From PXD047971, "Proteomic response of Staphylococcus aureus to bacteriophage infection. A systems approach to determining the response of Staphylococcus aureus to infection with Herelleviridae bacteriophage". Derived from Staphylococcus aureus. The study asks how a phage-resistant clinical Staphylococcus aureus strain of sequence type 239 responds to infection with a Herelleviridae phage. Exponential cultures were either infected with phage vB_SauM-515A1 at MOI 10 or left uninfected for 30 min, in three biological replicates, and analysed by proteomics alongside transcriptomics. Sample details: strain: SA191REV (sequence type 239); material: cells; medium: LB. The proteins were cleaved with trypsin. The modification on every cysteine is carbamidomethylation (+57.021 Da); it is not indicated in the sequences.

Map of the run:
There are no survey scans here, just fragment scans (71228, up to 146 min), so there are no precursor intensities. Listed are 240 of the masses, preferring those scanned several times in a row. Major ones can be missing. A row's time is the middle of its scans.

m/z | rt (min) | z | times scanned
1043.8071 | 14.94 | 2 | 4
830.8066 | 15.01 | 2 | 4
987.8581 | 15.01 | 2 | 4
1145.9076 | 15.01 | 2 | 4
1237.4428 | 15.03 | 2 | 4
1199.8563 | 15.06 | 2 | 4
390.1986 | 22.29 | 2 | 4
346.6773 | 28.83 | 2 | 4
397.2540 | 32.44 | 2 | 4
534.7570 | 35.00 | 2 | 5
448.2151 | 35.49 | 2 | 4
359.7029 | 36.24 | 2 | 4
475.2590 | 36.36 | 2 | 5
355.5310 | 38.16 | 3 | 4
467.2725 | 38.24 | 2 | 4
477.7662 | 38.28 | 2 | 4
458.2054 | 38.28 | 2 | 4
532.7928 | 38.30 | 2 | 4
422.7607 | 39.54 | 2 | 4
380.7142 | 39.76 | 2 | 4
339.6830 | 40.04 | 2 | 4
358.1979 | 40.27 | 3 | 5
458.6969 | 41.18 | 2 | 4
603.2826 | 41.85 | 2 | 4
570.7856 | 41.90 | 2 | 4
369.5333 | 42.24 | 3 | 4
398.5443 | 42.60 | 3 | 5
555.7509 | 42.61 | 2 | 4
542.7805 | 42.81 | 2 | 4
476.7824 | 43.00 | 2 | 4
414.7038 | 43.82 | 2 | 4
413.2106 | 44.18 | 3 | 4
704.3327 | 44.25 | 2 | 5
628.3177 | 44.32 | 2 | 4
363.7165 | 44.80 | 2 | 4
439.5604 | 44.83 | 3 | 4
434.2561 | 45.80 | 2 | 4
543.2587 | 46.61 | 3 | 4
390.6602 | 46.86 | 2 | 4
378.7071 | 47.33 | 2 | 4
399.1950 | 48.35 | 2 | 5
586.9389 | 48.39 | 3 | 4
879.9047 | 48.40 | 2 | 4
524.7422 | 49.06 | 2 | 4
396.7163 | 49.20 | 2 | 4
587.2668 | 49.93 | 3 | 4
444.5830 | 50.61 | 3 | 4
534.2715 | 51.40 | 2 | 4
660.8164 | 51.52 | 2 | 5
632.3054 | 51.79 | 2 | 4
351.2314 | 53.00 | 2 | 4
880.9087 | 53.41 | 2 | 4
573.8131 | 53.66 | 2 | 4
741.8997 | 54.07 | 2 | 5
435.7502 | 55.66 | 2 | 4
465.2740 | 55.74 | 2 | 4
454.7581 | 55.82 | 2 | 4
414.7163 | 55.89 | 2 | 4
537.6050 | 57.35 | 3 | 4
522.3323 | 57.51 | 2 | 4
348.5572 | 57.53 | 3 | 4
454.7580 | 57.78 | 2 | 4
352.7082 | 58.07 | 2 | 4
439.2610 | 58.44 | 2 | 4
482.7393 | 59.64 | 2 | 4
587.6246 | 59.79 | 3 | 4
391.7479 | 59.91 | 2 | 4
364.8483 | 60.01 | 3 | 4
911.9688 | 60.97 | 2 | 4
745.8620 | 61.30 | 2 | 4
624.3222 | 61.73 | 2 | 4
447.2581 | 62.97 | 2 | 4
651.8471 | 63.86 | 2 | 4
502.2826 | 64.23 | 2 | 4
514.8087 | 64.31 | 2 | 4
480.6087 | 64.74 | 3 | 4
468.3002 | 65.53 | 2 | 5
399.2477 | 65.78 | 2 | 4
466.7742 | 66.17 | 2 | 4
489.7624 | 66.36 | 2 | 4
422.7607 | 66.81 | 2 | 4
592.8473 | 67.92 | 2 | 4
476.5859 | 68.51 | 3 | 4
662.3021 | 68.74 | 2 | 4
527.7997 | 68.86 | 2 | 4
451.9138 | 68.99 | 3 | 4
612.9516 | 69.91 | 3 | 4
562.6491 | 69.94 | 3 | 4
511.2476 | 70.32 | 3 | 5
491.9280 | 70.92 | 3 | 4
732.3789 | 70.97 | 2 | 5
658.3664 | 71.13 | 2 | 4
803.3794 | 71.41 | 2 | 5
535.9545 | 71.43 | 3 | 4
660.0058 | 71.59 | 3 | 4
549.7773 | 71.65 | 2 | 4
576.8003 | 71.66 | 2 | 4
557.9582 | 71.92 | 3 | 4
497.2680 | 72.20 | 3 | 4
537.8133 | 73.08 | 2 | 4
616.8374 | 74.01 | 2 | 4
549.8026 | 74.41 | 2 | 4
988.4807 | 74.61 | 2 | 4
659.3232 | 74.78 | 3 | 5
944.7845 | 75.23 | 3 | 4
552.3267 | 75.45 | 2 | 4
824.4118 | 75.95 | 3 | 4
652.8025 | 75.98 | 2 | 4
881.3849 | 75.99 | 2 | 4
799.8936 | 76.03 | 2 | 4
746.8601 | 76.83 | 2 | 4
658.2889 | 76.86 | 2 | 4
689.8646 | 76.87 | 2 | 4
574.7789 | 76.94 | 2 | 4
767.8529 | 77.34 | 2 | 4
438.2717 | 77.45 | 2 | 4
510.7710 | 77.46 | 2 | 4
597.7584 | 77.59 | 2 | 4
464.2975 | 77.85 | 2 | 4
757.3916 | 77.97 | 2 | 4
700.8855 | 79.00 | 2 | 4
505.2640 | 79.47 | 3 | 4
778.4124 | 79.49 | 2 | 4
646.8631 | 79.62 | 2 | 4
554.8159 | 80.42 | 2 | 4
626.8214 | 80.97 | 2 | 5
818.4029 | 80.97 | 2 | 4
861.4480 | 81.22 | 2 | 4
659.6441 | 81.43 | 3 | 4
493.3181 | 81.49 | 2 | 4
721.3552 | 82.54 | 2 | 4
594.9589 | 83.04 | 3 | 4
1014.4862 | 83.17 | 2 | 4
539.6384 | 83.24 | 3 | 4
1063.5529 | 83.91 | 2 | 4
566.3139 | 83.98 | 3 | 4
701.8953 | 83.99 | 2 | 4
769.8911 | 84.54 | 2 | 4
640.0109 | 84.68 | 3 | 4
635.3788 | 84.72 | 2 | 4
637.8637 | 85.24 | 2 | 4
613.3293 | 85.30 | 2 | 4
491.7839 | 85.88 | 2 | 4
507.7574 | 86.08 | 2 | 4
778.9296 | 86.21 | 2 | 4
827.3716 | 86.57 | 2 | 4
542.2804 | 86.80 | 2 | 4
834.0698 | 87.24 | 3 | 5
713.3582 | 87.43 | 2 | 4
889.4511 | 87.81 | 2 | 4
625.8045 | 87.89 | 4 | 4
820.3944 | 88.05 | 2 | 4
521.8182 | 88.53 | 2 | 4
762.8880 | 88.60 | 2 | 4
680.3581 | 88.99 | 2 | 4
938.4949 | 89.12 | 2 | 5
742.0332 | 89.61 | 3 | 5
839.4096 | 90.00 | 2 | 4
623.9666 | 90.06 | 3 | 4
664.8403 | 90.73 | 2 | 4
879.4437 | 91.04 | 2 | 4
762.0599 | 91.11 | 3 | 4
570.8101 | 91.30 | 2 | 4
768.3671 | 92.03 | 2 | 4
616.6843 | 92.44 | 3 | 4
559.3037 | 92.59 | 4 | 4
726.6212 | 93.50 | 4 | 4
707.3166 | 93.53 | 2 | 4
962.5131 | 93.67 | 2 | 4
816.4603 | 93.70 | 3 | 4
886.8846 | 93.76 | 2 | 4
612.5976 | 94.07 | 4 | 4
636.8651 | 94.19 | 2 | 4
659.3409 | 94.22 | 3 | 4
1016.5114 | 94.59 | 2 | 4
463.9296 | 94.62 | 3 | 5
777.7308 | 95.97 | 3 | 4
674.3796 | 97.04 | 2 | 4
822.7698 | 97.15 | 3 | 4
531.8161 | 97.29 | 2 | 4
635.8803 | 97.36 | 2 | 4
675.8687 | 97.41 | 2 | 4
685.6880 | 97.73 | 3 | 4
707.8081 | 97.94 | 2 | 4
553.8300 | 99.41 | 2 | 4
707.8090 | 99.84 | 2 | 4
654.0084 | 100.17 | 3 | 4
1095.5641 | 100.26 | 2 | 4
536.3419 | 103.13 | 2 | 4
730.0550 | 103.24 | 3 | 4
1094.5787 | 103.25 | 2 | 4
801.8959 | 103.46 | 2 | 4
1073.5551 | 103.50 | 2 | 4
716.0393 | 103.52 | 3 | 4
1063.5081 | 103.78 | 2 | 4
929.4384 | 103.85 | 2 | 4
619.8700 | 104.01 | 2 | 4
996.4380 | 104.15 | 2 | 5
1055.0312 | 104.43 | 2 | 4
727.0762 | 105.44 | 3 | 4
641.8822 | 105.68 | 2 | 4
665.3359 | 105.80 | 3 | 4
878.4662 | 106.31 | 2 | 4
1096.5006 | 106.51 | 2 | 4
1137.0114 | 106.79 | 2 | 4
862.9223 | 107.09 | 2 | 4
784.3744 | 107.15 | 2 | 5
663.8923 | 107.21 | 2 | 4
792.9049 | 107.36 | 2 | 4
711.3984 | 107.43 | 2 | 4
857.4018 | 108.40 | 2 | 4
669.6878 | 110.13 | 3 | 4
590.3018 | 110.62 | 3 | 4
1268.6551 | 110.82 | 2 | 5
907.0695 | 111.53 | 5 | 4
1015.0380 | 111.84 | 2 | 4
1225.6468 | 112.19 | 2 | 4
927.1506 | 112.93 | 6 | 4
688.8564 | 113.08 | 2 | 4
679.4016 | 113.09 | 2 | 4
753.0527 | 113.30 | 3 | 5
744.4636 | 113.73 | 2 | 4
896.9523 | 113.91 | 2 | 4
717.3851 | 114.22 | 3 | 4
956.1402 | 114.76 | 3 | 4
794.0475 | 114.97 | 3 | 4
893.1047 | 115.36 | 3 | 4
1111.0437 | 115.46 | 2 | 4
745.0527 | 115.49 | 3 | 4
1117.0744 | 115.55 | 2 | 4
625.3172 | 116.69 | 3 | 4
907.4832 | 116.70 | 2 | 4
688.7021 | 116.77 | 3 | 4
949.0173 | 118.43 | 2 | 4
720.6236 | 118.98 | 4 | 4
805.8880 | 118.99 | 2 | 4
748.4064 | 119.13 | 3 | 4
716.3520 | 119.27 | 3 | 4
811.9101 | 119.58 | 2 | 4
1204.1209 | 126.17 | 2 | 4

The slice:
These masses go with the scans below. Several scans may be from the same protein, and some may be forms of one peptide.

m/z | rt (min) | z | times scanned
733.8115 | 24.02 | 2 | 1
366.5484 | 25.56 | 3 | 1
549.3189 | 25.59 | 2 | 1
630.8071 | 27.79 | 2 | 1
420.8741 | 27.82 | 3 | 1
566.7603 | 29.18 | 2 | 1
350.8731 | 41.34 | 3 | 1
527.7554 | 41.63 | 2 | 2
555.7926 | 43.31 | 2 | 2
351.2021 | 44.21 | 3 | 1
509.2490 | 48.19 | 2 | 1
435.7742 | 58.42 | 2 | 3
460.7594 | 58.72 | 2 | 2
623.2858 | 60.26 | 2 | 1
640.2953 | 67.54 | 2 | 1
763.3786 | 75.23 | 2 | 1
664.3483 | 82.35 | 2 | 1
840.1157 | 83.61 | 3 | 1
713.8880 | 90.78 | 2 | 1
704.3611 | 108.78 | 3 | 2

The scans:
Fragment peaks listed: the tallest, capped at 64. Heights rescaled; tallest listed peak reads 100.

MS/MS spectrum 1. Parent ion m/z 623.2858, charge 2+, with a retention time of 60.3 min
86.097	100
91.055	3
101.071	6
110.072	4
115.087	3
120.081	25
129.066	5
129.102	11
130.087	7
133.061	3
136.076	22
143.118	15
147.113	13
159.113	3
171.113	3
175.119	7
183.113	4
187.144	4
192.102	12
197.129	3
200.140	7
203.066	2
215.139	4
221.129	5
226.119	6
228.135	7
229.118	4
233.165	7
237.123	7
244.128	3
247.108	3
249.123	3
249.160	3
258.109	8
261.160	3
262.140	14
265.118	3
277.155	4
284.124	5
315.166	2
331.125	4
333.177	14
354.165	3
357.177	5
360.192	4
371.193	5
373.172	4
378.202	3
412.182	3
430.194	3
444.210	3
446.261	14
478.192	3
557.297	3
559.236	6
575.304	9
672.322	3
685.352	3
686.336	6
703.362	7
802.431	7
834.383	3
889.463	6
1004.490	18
Top candidate: YTFTNDIEDK
Match confidence: fairly high, 90%
Fragment assignments: y1 147.113 | y2 262.140 | y7 834.383 | b2 265.118 | b3 412.182 | y1-18 129.102 | y1-17 130.087 | y2-18 244.128 | y3-18 373.172 | b2-18 247.108 | a2 237.123 | internal-TF-28 221.129 | internal-DI 229.118 | internal-TF 249.123 | internal-TND 331.125 | internal-TNDI 444.210 | internal-FTND 478.192 | imm L/I 86.097 | imm F 120.081 | imm Y 136.076
Probable second peptide in the scan: AGINSVQELADK (2+), giving b2 129.066 | y3 333.177 | y4 446.261 | y5 575.304 | y6 703.362 | y7 802.431 | y8 889.463

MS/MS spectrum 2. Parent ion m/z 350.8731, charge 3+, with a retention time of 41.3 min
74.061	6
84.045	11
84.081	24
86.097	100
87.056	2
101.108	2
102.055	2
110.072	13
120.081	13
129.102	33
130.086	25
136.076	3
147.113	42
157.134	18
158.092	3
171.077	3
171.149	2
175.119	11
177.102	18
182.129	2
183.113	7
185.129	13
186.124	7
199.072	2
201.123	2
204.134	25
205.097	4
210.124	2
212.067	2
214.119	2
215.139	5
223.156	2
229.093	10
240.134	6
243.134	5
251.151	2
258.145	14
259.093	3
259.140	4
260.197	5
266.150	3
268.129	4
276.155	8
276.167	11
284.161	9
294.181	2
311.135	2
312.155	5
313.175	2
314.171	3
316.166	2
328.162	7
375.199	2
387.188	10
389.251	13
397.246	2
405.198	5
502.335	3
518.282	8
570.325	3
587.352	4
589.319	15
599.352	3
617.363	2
Top candidate: QVVVHINGGK
Match confidence: fairly high, 90%
Fragment assignments: y1 147.113 | y1^2 74.061 | y2 204.134 | y4 375.199 | y6^2 313.175 | y1-18 129.102 | y1-17 130.086 | y2-18 186.124 | b2-18 210.124 | internal-NGG 229.093 | imm Q-17 84.045 | imm K-17 84.081 | imm L/I 86.097 | imm N 87.056 | imm K 101.108 | imm H 110.072

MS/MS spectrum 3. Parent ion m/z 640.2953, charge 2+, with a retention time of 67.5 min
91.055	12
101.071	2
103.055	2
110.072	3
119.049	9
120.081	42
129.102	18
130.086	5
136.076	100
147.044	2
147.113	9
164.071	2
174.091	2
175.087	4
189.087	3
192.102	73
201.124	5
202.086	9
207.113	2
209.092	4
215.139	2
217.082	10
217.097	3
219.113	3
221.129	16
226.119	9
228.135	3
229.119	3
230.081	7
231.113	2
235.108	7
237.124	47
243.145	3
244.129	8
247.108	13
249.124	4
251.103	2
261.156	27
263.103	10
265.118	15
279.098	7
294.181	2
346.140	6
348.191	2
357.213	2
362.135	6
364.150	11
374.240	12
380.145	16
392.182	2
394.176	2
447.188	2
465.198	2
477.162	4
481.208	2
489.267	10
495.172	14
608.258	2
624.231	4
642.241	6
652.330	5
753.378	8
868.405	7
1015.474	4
Top candidate: YTFTDYIDNK
Match confidence: fairly high, 90%
Alternatives: YTFTDYDINK - very low, 10%
The order of two neighbouring residues is in doubt.
Fragment assignments (top candidate): y1 147.113 | y2 261.156 | y4 489.267 | y5 652.330 | y7 868.405 | y8 1015.474 | b2 265.118 | y1-18 129.102 | y1-17 130.086 | y2-18 243.145 | y2-17 244.129 | b2-18 247.108 | b3-18 394.176 | a2 237.124 | internal-TD-28 189.087 | internal-ID-28 201.124 | internal-TD 217.082 | internal-TF-28 221.129 | internal-ID 229.119 | internal-TF-18 231.113 | internal-TF 249.124 | internal-DY-28 251.103 | internal-DY 279.098 | internal-FTD-18 346.140 | internal-TDY-18 362.135 | internal-FTD 364.150 | internal-TDY 380.145 | internal-DYI 392.182 | internal-TFTD 465.198 | imm F 120.081 | imm Y 136.076

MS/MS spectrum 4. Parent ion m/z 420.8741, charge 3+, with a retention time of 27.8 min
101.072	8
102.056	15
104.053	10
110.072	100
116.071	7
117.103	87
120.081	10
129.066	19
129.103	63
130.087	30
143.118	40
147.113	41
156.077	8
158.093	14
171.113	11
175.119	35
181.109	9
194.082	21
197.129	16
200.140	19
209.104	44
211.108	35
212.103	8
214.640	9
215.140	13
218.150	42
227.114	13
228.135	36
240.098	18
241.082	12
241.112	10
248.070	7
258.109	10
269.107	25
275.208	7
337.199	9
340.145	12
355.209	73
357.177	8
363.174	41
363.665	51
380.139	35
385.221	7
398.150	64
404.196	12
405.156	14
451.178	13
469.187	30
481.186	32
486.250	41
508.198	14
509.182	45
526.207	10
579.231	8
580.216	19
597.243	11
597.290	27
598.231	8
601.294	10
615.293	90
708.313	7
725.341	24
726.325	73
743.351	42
Top candidate: KAVEQEENDAK
Match confidence: low, 50%
Alternatives: AVEQEENDAKK - very low, 10%
Another sequence also explains some of the peaks.
Fragment assignments (top candidate): y1 147.113 | y2 218.150 | b2 200.140 | y1-18 129.103 | y1-17 130.087 | imm Q 101.072 | imm E 102.056

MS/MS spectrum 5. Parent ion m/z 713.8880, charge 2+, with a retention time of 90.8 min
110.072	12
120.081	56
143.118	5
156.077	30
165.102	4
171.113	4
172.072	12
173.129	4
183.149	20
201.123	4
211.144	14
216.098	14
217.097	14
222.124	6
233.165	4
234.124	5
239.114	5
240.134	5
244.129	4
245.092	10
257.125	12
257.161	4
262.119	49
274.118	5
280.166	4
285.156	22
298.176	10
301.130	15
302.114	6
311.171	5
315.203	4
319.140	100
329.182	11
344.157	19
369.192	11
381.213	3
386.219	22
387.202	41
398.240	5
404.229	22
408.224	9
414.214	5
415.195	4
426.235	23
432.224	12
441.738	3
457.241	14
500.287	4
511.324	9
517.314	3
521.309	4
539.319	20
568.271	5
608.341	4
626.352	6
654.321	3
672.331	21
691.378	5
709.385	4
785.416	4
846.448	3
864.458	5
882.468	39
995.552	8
Top candidate: FNGIIPISQLSTH
Match confidence: high, 99%
Fragment assignments: y1 156.077 | y2 257.125 | y3 344.157 | y4 457.241 | y6 672.331 | y7 785.416 | y8 882.468 | y8^2 441.738 | y9 995.552 | b2 262.119 | b3 319.140 | b4 432.224 | y2-18 239.114 | y5-17 568.271 | y6-18 654.321 | y8-18 864.458 | b2-17 245.092 | b3-18 301.130 | b3-17 302.114 | b4-18 414.214 | b4-17 415.195 | a2 234.124 | a4 404.229 | internal-GI-28 143.118 | internal-GI 171.113 | internal-NG 172.072 | internal-IS-28 173.129 | internal-IP-28 183.149 | internal-IS 201.123 | internal-IP 211.144 | internal-SQ 216.098 | internal-PIS-18 280.166 | internal-NGI 285.156 | internal-PIS 298.176 | internal-ISQ-18 311.171 | internal-ISQ 329.182 | internal-NGII 398.240 | internal-PISQ 426.235 | internal-PISQL 539.319 | internal-PISQLS 626.352 | imm H 110.072 | imm F 120.081

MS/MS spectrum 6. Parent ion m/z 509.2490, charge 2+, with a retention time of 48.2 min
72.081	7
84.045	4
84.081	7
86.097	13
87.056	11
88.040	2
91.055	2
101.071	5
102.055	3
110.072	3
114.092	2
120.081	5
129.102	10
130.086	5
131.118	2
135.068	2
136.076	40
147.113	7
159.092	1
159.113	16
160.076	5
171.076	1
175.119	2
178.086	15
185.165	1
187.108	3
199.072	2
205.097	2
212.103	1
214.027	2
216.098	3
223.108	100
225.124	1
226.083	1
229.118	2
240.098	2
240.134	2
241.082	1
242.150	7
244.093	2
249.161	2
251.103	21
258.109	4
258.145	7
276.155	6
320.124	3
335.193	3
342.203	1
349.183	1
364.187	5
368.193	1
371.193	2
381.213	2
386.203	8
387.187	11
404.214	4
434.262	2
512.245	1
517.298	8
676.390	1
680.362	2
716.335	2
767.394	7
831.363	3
Top candidate: SYSYLQEK
Match confidence: high, 99%
Fragment assignments: y1 147.113 | y2 276.155 | y3 404.214 | y4 517.298 | y5 680.362 | y6 767.394 | b2 251.103 | y1-18 129.102 | y1-17 130.086 | y2-18 258.145 | y3-18 386.203 | y3-17 387.187 | b3-18 320.124 | a2 223.108 | internal-QE-18 240.098 | internal-LQ 242.150 | internal-QE 258.109 | internal-SYL 364.187 | internal-LQE 371.193 | imm E-18 84.045 | imm K-17 84.081 | imm L/I 86.097 | imm Q 101.071 | imm E 102.055 | imm Y 136.076

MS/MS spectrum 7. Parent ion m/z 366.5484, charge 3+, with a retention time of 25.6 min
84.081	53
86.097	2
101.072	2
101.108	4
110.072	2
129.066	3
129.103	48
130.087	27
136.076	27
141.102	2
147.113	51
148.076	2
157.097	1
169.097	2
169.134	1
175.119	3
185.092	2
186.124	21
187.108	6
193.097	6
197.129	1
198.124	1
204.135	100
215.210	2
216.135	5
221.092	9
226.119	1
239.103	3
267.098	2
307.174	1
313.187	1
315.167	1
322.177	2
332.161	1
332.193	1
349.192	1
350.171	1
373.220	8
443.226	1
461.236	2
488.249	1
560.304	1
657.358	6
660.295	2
Top candidate: KPSKPVEQGK
Match confidence: fairly high, 95%
Fragment assignments: y1 147.113 | y2 204.135 | y3 332.193 | y4 461.236 | y5 560.304 | y6 657.358 | b3 313.187 | b3^2 157.097 | y1-18 129.103 | y1-17 130.087 | y2-18 186.124 | y2-17 187.108 | y3-17 315.167 | y4-18 443.226 | a1 101.108 | internal-PV-28 169.134 | internal-PS 185.092 | internal-PV 197.129 | internal-SK-18 198.124 | internal-SK 216.135 | imm K-17 84.081 | imm Q 101.072

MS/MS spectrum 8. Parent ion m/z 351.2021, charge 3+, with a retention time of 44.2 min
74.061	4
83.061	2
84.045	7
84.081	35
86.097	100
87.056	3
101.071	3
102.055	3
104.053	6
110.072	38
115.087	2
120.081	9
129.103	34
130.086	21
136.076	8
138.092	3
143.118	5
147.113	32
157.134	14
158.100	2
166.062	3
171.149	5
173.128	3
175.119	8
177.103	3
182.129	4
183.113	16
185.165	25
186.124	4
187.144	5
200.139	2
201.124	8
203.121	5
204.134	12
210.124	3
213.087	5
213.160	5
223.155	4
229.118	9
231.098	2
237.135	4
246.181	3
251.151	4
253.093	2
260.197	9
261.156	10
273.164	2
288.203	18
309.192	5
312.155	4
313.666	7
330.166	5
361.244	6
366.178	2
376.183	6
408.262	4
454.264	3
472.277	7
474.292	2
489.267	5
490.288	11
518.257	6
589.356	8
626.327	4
Compared with scan 2, the neutral mass is about 0.99 Da heavier. The peaks in common include scan 2's y1, y1^2 and y2. Shifted by that mass, divided by the ion's charge: scan 2's y4 to 376.183, y6^2 to 313.666.
Top candidate: QVVVHIN(+0.98)GGK
Match confidence: high, 99%
Fragment assignments: y1 147.113 | y1^2 74.061 | y2 204.134 | y3 261.156 | y4 376.183 | y5 489.267 | y6 626.327 | y6^2 313.666 | y1-18 129.103 | y1-17 130.086 | y2-18 186.124 | b2-18 210.124 | b3-18 309.192 | b4-18 408.262 | b5-18^2 273.164 | a1 101.071 | a2 200.139 | internal-IN(+0.98)-28 201.124 | internal-HI-28 223.155 | internal-IN(+0.98) 229.118 | internal-VH 237.135 | internal-HI 251.151 | internal-HIN(+0.98) 366.178 | imm Q-17 84.045 | imm K-17 84.081 | imm L/I 86.097 | imm H 110.072

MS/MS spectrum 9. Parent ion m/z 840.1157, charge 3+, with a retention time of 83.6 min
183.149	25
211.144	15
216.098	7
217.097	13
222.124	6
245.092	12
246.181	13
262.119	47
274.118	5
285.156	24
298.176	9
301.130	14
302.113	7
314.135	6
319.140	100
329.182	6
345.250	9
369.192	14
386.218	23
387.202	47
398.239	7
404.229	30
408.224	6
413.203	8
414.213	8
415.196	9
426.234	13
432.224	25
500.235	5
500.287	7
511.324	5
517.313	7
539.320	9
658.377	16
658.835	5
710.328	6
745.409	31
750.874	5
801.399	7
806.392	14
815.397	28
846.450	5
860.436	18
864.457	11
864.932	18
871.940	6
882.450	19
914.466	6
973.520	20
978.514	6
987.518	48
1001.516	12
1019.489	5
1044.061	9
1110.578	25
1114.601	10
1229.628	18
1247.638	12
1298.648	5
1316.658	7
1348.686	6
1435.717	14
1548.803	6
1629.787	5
Compared with scan 5, the neutral mass is about 1091.56 Da heavier. Recurring here: that scan's b2, b3 and b4. Moved by the same mass, divided by the ion's charge: that scan's y1 to 1247.638 (y11 here), y2 to 1348.686 (y12 here), y3 to 1435.717 (y13 here), y4 to 1548.803 (y14 here), y8^2 to 987.518 (y18^2 here).
Top candidate: FNGIIPISQLSTHHIDSPSEVVK
Match confidence: high, 99%
Fragment assignments: y2 246.181 | y3 345.250 | y6 658.377 | y7 745.409 | y8 860.436 | y9 973.520 | y10 1110.578 | y11 1247.638 | y12 1348.686 | y13 1435.717 | y14 1548.803 | y16^2 882.450 | y18^2 987.518 | y19^2 1044.061 | b2 262.119 | b3 319.140 | b4 432.224 | y11-18 1229.628 | y18-18^2 978.514 | b2-17 245.092 | b3-18 301.130 | b3-17 302.113 | b4-18 414.213 | b4-17 415.196 | a4 404.229 | internal-IP-28 183.149 | internal-IP 211.144 | internal-SQ 216.098 | internal-NGI 285.156 | internal-PIS 298.176 | internal-PSE 314.135 | internal-ISQ 329.182 | internal-NGII 398.239 | internal-IDSP 413.203 | internal-PISQ 426.234 | internal-PISQL 539.320

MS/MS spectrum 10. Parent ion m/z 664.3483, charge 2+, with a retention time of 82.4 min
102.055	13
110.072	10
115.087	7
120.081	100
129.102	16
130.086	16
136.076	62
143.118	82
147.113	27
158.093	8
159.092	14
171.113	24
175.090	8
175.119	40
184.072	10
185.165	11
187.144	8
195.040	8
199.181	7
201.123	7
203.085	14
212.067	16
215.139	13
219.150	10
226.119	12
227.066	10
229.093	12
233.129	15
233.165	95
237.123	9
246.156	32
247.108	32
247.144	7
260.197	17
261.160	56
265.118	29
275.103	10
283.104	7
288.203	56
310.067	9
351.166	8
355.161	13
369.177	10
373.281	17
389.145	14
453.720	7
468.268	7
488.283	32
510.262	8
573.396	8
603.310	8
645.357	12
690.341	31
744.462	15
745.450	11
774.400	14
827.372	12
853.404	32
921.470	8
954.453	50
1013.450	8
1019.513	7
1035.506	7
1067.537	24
Top candidate: LFITYSDIEAR
Match confidence: high, 99%
Fragment assignments: y1 175.119 | y2 246.156 | y4 488.283 | y5 603.310 | y6 690.341 | y7 853.404 | y8 954.453 | y9 1067.537 | b2 261.160 | y1-17 158.093 | a2 233.165 | internal-IT-28 187.144 | internal-IT 215.139 | internal-TY-28 237.123 | internal-TY-18 247.108 | internal-TY 265.118 | imm E 102.055 | imm F 120.081 | imm Y 136.076

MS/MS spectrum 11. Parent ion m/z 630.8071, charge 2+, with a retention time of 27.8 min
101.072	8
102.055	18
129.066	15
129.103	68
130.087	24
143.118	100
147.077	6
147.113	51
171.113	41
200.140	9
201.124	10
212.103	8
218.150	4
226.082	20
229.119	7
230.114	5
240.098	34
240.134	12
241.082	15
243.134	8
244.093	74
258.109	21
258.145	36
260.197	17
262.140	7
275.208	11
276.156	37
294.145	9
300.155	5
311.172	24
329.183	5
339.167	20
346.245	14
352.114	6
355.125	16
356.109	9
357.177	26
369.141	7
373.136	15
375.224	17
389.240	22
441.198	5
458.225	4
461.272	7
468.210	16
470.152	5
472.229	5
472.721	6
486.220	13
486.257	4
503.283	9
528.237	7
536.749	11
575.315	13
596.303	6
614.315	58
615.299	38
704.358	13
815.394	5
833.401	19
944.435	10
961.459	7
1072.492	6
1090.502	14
Top candidate: AVEQEENDAKK
Match confidence: high, 99%
Fragment assignments: y1 147.113 | y2 275.208 | y3 346.245 | y4 461.272 | y5 575.315 | y6 704.358 | y7 833.401 | y8 961.459 | y9 1090.502 | b2 171.113 | b3 300.155 | y1-18 129.103 | y1-17 130.087 | y7-18 815.394 | y8-17 944.435 | y8-18^2 472.229 | y8-17^2 472.721 | y9-18 1072.492 | y9-18^2 536.749 | a2 143.118 | internal-VEQ-18 339.167 | internal-EEN-18 355.125 | internal-VEQ 357.177 | internal-EEN 373.136 | internal-VEQE 486.220 | imm Q 101.072 | imm E 102.055

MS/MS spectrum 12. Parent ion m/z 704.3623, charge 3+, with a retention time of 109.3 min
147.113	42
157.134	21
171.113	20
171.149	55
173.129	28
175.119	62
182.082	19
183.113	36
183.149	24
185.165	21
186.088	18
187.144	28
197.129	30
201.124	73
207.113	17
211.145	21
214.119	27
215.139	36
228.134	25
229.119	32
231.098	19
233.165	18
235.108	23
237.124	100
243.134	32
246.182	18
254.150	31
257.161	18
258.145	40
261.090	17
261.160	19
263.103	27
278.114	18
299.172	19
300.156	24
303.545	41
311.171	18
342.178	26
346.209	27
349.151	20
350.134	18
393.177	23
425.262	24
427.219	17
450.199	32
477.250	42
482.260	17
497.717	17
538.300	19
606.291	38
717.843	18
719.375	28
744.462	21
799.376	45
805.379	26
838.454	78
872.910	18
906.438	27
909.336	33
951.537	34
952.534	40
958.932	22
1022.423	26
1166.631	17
Top candidate: no peptide assigned
Seems to contain ions of: VNQIGTLTETFDAIEMAQK (3+), giving y1 147.113 | b2 214.119 | b3 342.178 | y3 346.209 | y4 477.250 | y5 606.291 | y6 719.375

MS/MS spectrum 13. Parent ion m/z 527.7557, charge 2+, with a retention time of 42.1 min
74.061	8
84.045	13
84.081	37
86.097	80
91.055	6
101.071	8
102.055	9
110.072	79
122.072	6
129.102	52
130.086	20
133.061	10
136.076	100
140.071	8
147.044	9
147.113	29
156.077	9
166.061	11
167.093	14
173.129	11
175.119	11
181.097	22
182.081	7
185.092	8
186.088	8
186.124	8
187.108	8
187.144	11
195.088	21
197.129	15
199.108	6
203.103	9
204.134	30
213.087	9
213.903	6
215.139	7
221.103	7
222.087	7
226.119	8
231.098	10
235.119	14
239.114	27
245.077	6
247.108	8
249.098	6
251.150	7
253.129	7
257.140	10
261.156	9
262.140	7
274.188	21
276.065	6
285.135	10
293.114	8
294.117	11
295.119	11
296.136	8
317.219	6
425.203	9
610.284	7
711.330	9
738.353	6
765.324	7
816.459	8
Top candidate: ETLTGQYDK
Match confidence: high, 99%
Fragment assignments: y1 147.113 | y2 262.140 | y3 425.203 | y5 610.284 | y6 711.330 | b2 231.098 | y1-18 129.102 | y1-17 130.086 | b2-18 213.087 | a1 102.055 | a2 203.103 | imm T 74.061 | imm E-18 84.045 | imm K-17 84.081 | imm L/I 86.097 | imm Q 101.071 | imm Y 136.076

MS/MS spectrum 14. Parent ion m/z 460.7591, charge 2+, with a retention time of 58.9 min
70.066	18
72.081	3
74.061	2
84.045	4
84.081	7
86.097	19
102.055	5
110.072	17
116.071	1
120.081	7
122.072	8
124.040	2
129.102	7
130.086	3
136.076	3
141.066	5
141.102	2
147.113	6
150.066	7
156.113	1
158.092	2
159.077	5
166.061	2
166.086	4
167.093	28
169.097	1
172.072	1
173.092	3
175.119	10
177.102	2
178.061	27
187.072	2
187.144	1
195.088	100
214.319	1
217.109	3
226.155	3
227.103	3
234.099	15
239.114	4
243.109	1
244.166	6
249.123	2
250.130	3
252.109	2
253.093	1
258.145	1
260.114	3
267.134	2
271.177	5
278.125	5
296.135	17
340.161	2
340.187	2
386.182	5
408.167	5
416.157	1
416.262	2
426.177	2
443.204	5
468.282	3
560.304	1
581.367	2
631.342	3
Top candidate: none found

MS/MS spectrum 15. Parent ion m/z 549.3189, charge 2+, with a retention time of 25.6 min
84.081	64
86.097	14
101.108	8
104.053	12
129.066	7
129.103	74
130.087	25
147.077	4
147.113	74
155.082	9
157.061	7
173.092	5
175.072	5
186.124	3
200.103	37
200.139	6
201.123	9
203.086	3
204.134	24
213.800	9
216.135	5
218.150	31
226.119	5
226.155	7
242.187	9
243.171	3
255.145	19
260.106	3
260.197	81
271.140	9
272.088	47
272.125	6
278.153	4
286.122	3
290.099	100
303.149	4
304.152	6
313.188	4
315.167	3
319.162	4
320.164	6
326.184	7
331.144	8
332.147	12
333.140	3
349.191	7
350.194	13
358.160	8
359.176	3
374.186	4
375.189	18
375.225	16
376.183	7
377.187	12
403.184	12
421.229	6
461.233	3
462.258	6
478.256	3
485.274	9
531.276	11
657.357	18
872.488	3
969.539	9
Same neutral mass as scan 7, in a different charge state and at about the same time. Shared peaks include scan 7's b3, y1, y2, y4 and y6.
Top candidate: KPSKPVEQGK
Match confidence: high, 99%
Fragment assignments: y1 147.113 | y2 204.134 | y4 461.233 | y6 657.357 | y8 872.488 | y9 969.539 | y9^2 485.274 | b2 226.155 | b3 313.188 | y1-18 129.103 | y1-17 130.087 | y2-18 186.124 | y3-17 315.167 | a1 101.108 | imm K-17 84.081

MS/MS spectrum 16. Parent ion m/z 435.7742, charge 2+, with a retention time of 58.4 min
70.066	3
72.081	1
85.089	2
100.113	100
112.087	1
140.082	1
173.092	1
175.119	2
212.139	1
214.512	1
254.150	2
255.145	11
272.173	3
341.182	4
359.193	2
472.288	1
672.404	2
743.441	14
Top candidate: VVAPTKQK
Match confidence: low, 50%
Fragment assignments: y6 672.404 | imm P 70.066 | imm V 72.081

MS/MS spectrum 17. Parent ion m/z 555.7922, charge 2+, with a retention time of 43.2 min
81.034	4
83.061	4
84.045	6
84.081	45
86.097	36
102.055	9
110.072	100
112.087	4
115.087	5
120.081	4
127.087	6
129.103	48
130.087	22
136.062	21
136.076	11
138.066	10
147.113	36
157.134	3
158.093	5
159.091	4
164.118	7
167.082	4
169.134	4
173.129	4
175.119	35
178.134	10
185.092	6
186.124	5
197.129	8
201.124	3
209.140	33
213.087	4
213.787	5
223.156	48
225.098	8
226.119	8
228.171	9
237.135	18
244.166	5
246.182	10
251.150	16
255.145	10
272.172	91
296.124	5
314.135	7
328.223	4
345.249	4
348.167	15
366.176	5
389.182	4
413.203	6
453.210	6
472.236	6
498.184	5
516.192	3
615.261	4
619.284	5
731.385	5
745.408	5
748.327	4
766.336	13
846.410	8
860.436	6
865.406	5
Relative to scan 9, the neutral mass is about 1407.76 Da lighter. Shared peaks include that scan's y2, y3, y7 and y8.
Top candidate: HIDSPSEVVK
Match confidence: high, 99%
Fragment assignments: y1 147.113 | y2 246.182 | y3 345.249 | y7 745.408 | y8 860.436 | b2 251.150 | b3 366.176 | b4 453.210 | b7 766.336 | b8 865.406 | y1-18 129.103 | y1-17 130.087 | y2-18 228.171 | y3-17 328.223 | b3-18 348.167 | b6-18 619.284 | b7-18 748.327 | a2 223.156 | internal-PSE-18 296.124 | internal-PSE 314.135 | internal-IDSP 413.203 | imm E-18 84.045 | imm K-17 84.081 | imm L/I 86.097 | imm E 102.055 | imm H 110.072

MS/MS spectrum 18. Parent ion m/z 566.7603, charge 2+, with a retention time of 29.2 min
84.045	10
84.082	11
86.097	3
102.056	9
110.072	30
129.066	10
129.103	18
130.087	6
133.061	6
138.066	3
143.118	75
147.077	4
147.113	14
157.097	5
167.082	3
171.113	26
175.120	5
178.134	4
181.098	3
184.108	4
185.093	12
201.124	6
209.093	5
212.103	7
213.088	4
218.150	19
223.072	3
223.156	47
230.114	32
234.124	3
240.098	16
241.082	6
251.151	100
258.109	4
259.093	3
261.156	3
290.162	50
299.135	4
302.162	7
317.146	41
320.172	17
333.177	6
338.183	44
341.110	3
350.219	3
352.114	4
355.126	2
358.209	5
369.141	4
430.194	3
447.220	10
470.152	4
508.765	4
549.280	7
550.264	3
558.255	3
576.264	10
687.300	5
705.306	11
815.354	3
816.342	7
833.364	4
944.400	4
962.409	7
Against scan 11, this peptide measures about 128.09 Da lighter. Shared peaks include scan 11's b2 and y1. Moved by the same mass: scan 11's y3 to 218.150 (y2 here), y4 to 333.177 (y3 here), y5 to 447.220 (y4 here), y6 to 576.264 (y5 here), y7 to 705.306 (y6 here).
Top candidate: AVEQEENDAK
Match confidence: high, 99%
Fragment assignments: y1 147.113 | y2 218.150 | y3 333.177 | y4 447.220 | y5 576.264 | y6 705.306 | y7 833.364 | y8 962.409 | b2 171.113 | y1-18 129.103 | y1-17 130.087 | y2-17 201.124 | y4-17 430.194 | y6-18 687.300 | y7-18 815.354 | y7-17 816.342 | y8-18 944.400 | a2 143.118 | imm E-18 84.045 | imm K-17 84.082 | imm E 102.056

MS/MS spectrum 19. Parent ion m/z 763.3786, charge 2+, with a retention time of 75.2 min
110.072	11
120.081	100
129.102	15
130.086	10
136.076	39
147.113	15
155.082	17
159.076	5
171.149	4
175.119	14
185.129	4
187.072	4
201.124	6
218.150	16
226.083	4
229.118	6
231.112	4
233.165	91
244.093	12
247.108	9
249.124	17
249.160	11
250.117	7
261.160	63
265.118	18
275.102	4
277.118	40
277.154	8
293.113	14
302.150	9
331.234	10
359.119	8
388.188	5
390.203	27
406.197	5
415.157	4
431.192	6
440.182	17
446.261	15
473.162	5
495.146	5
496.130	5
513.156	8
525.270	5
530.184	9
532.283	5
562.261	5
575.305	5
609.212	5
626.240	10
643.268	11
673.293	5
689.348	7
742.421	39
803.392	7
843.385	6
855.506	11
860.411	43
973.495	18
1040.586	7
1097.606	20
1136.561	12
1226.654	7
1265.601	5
Top candidate: IFEYLGNNEDIAK
Match confidence: high, 99%
Fragment assignments: y1 147.113 | y2 218.150 | y3 331.234 | y4 446.261 | y5 575.305 | y6 689.348 | y7 803.392 | y8 860.411 | y9 973.495 | y10 1136.561 | y11 1265.601 | b2 261.160 | b3 390.203 | y1-18 129.102 | y1-17 130.086 | y2-17 201.124 | y8-17 843.385 | a2 233.165 | internal-IA 185.129 | internal-NE-18 226.083 | internal-DI 229.118 | internal-NE 244.093 | internal-FE-28 249.124 | internal-YL-28 249.160 | internal-EY-28 265.118 | internal-EY-18 275.102 | internal-FE 277.118 | internal-YL 277.154 | internal-EY 293.113 | internal-NED 359.119 | internal-EYL-18 388.188 | internal-EYL 406.197 | internal-GNNE 415.157 | internal-FEY 440.182 | internal-NNED 473.162 | imm F 120.081 | imm Y 136.076

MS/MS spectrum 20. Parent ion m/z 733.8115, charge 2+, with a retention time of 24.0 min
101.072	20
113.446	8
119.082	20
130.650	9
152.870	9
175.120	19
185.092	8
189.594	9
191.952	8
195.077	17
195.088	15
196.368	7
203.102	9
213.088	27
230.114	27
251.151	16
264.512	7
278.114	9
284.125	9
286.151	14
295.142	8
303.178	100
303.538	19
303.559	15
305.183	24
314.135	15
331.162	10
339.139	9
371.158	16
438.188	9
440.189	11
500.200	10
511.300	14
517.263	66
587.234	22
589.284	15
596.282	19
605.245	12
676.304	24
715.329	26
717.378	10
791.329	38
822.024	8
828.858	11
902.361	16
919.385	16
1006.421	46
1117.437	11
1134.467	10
Top candidate: ETTQSQDNSGDQR as its M+1 isotope
Match confidence: high, 99%
Fragment assignments: y1 175.120 | y2 303.178 | y6 676.304 | y7 791.329 | y8 919.385 | y9 1006.421 | y2-17 286.151 | y8-17 902.361 | b2-18 213.088 | b3-18 314.135 | a2 203.102 | internal-TTQ 331.162 | imm Q 101.072

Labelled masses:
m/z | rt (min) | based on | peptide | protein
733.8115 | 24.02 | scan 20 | ETTQSQDNSGDQR as its M+1 isotope | Fibronectin-binding protein A (A0A0E7R7D1)
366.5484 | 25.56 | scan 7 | KPSKPVEQGK | Fibronectin-binding protein A (A0A0E7R7D1)
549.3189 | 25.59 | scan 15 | KPSKPVEQGK | Fibronectin-binding protein A (A0A0E7R7D1)
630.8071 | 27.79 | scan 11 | AVEQEENDAKK | rpsA
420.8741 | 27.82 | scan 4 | KAVEQEENDAK (uncertain) | -
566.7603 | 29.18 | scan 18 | AVEQEENDAK | rpsA
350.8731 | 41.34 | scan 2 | QVVVHINGGK | rpsA
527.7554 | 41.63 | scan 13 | ETLTGQYDK | Fibronectin-binding protein A (A0A0E7R7D1)
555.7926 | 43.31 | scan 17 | HIDSPSEVVK | rpsA
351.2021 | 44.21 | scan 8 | QVVVHIN(+0.98)GGK | rpsA
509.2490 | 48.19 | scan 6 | SYSYLQEK | rpsA
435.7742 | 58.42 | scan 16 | VVAPTKQK (only a guess) | a variant or close relative of Fibronectin-binding protein A (A0A0E7R7D1), if the peptide is right
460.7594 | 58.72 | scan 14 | unknown | -
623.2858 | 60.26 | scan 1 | YTFTNDIEDK | Fibronectin-binding protein A (A0A0E7R7D1)
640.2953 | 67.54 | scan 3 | YTFTDYIDNK | a variant or close relative of Fibronectin-binding protein A (A0A0E7R7D1)
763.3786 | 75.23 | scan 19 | IFEYLGNNEDIAK | Fibronectin-binding protein A (A0A0E7R7D1)
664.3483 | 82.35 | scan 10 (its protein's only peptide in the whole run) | LFITYSDIEAR | mecA (rests on one peptide)
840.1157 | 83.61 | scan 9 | FNGIIPISQLSTHHIDSPSEVVK | rpsA
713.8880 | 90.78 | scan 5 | FNGIIPISQLSTH | rpsA
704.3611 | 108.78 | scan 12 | unknown | -

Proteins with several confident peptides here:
- Scans 1, 3, 7, 13, 15, 19 and 20: 6 peptides of Fibronectin-binding protein A (truB_1, A0A0E7R7D1) or of its close relatives. Scan 16 may belong here too.
- Scans 2, 5, 6, 8, 9, 11, 17 and 18: 7 peptides of Small ribosomal subunit protein bS1 (rpsA, Q99U14). These scans cover residues 30-62, 97-104 and 174-184 of its 391 residues.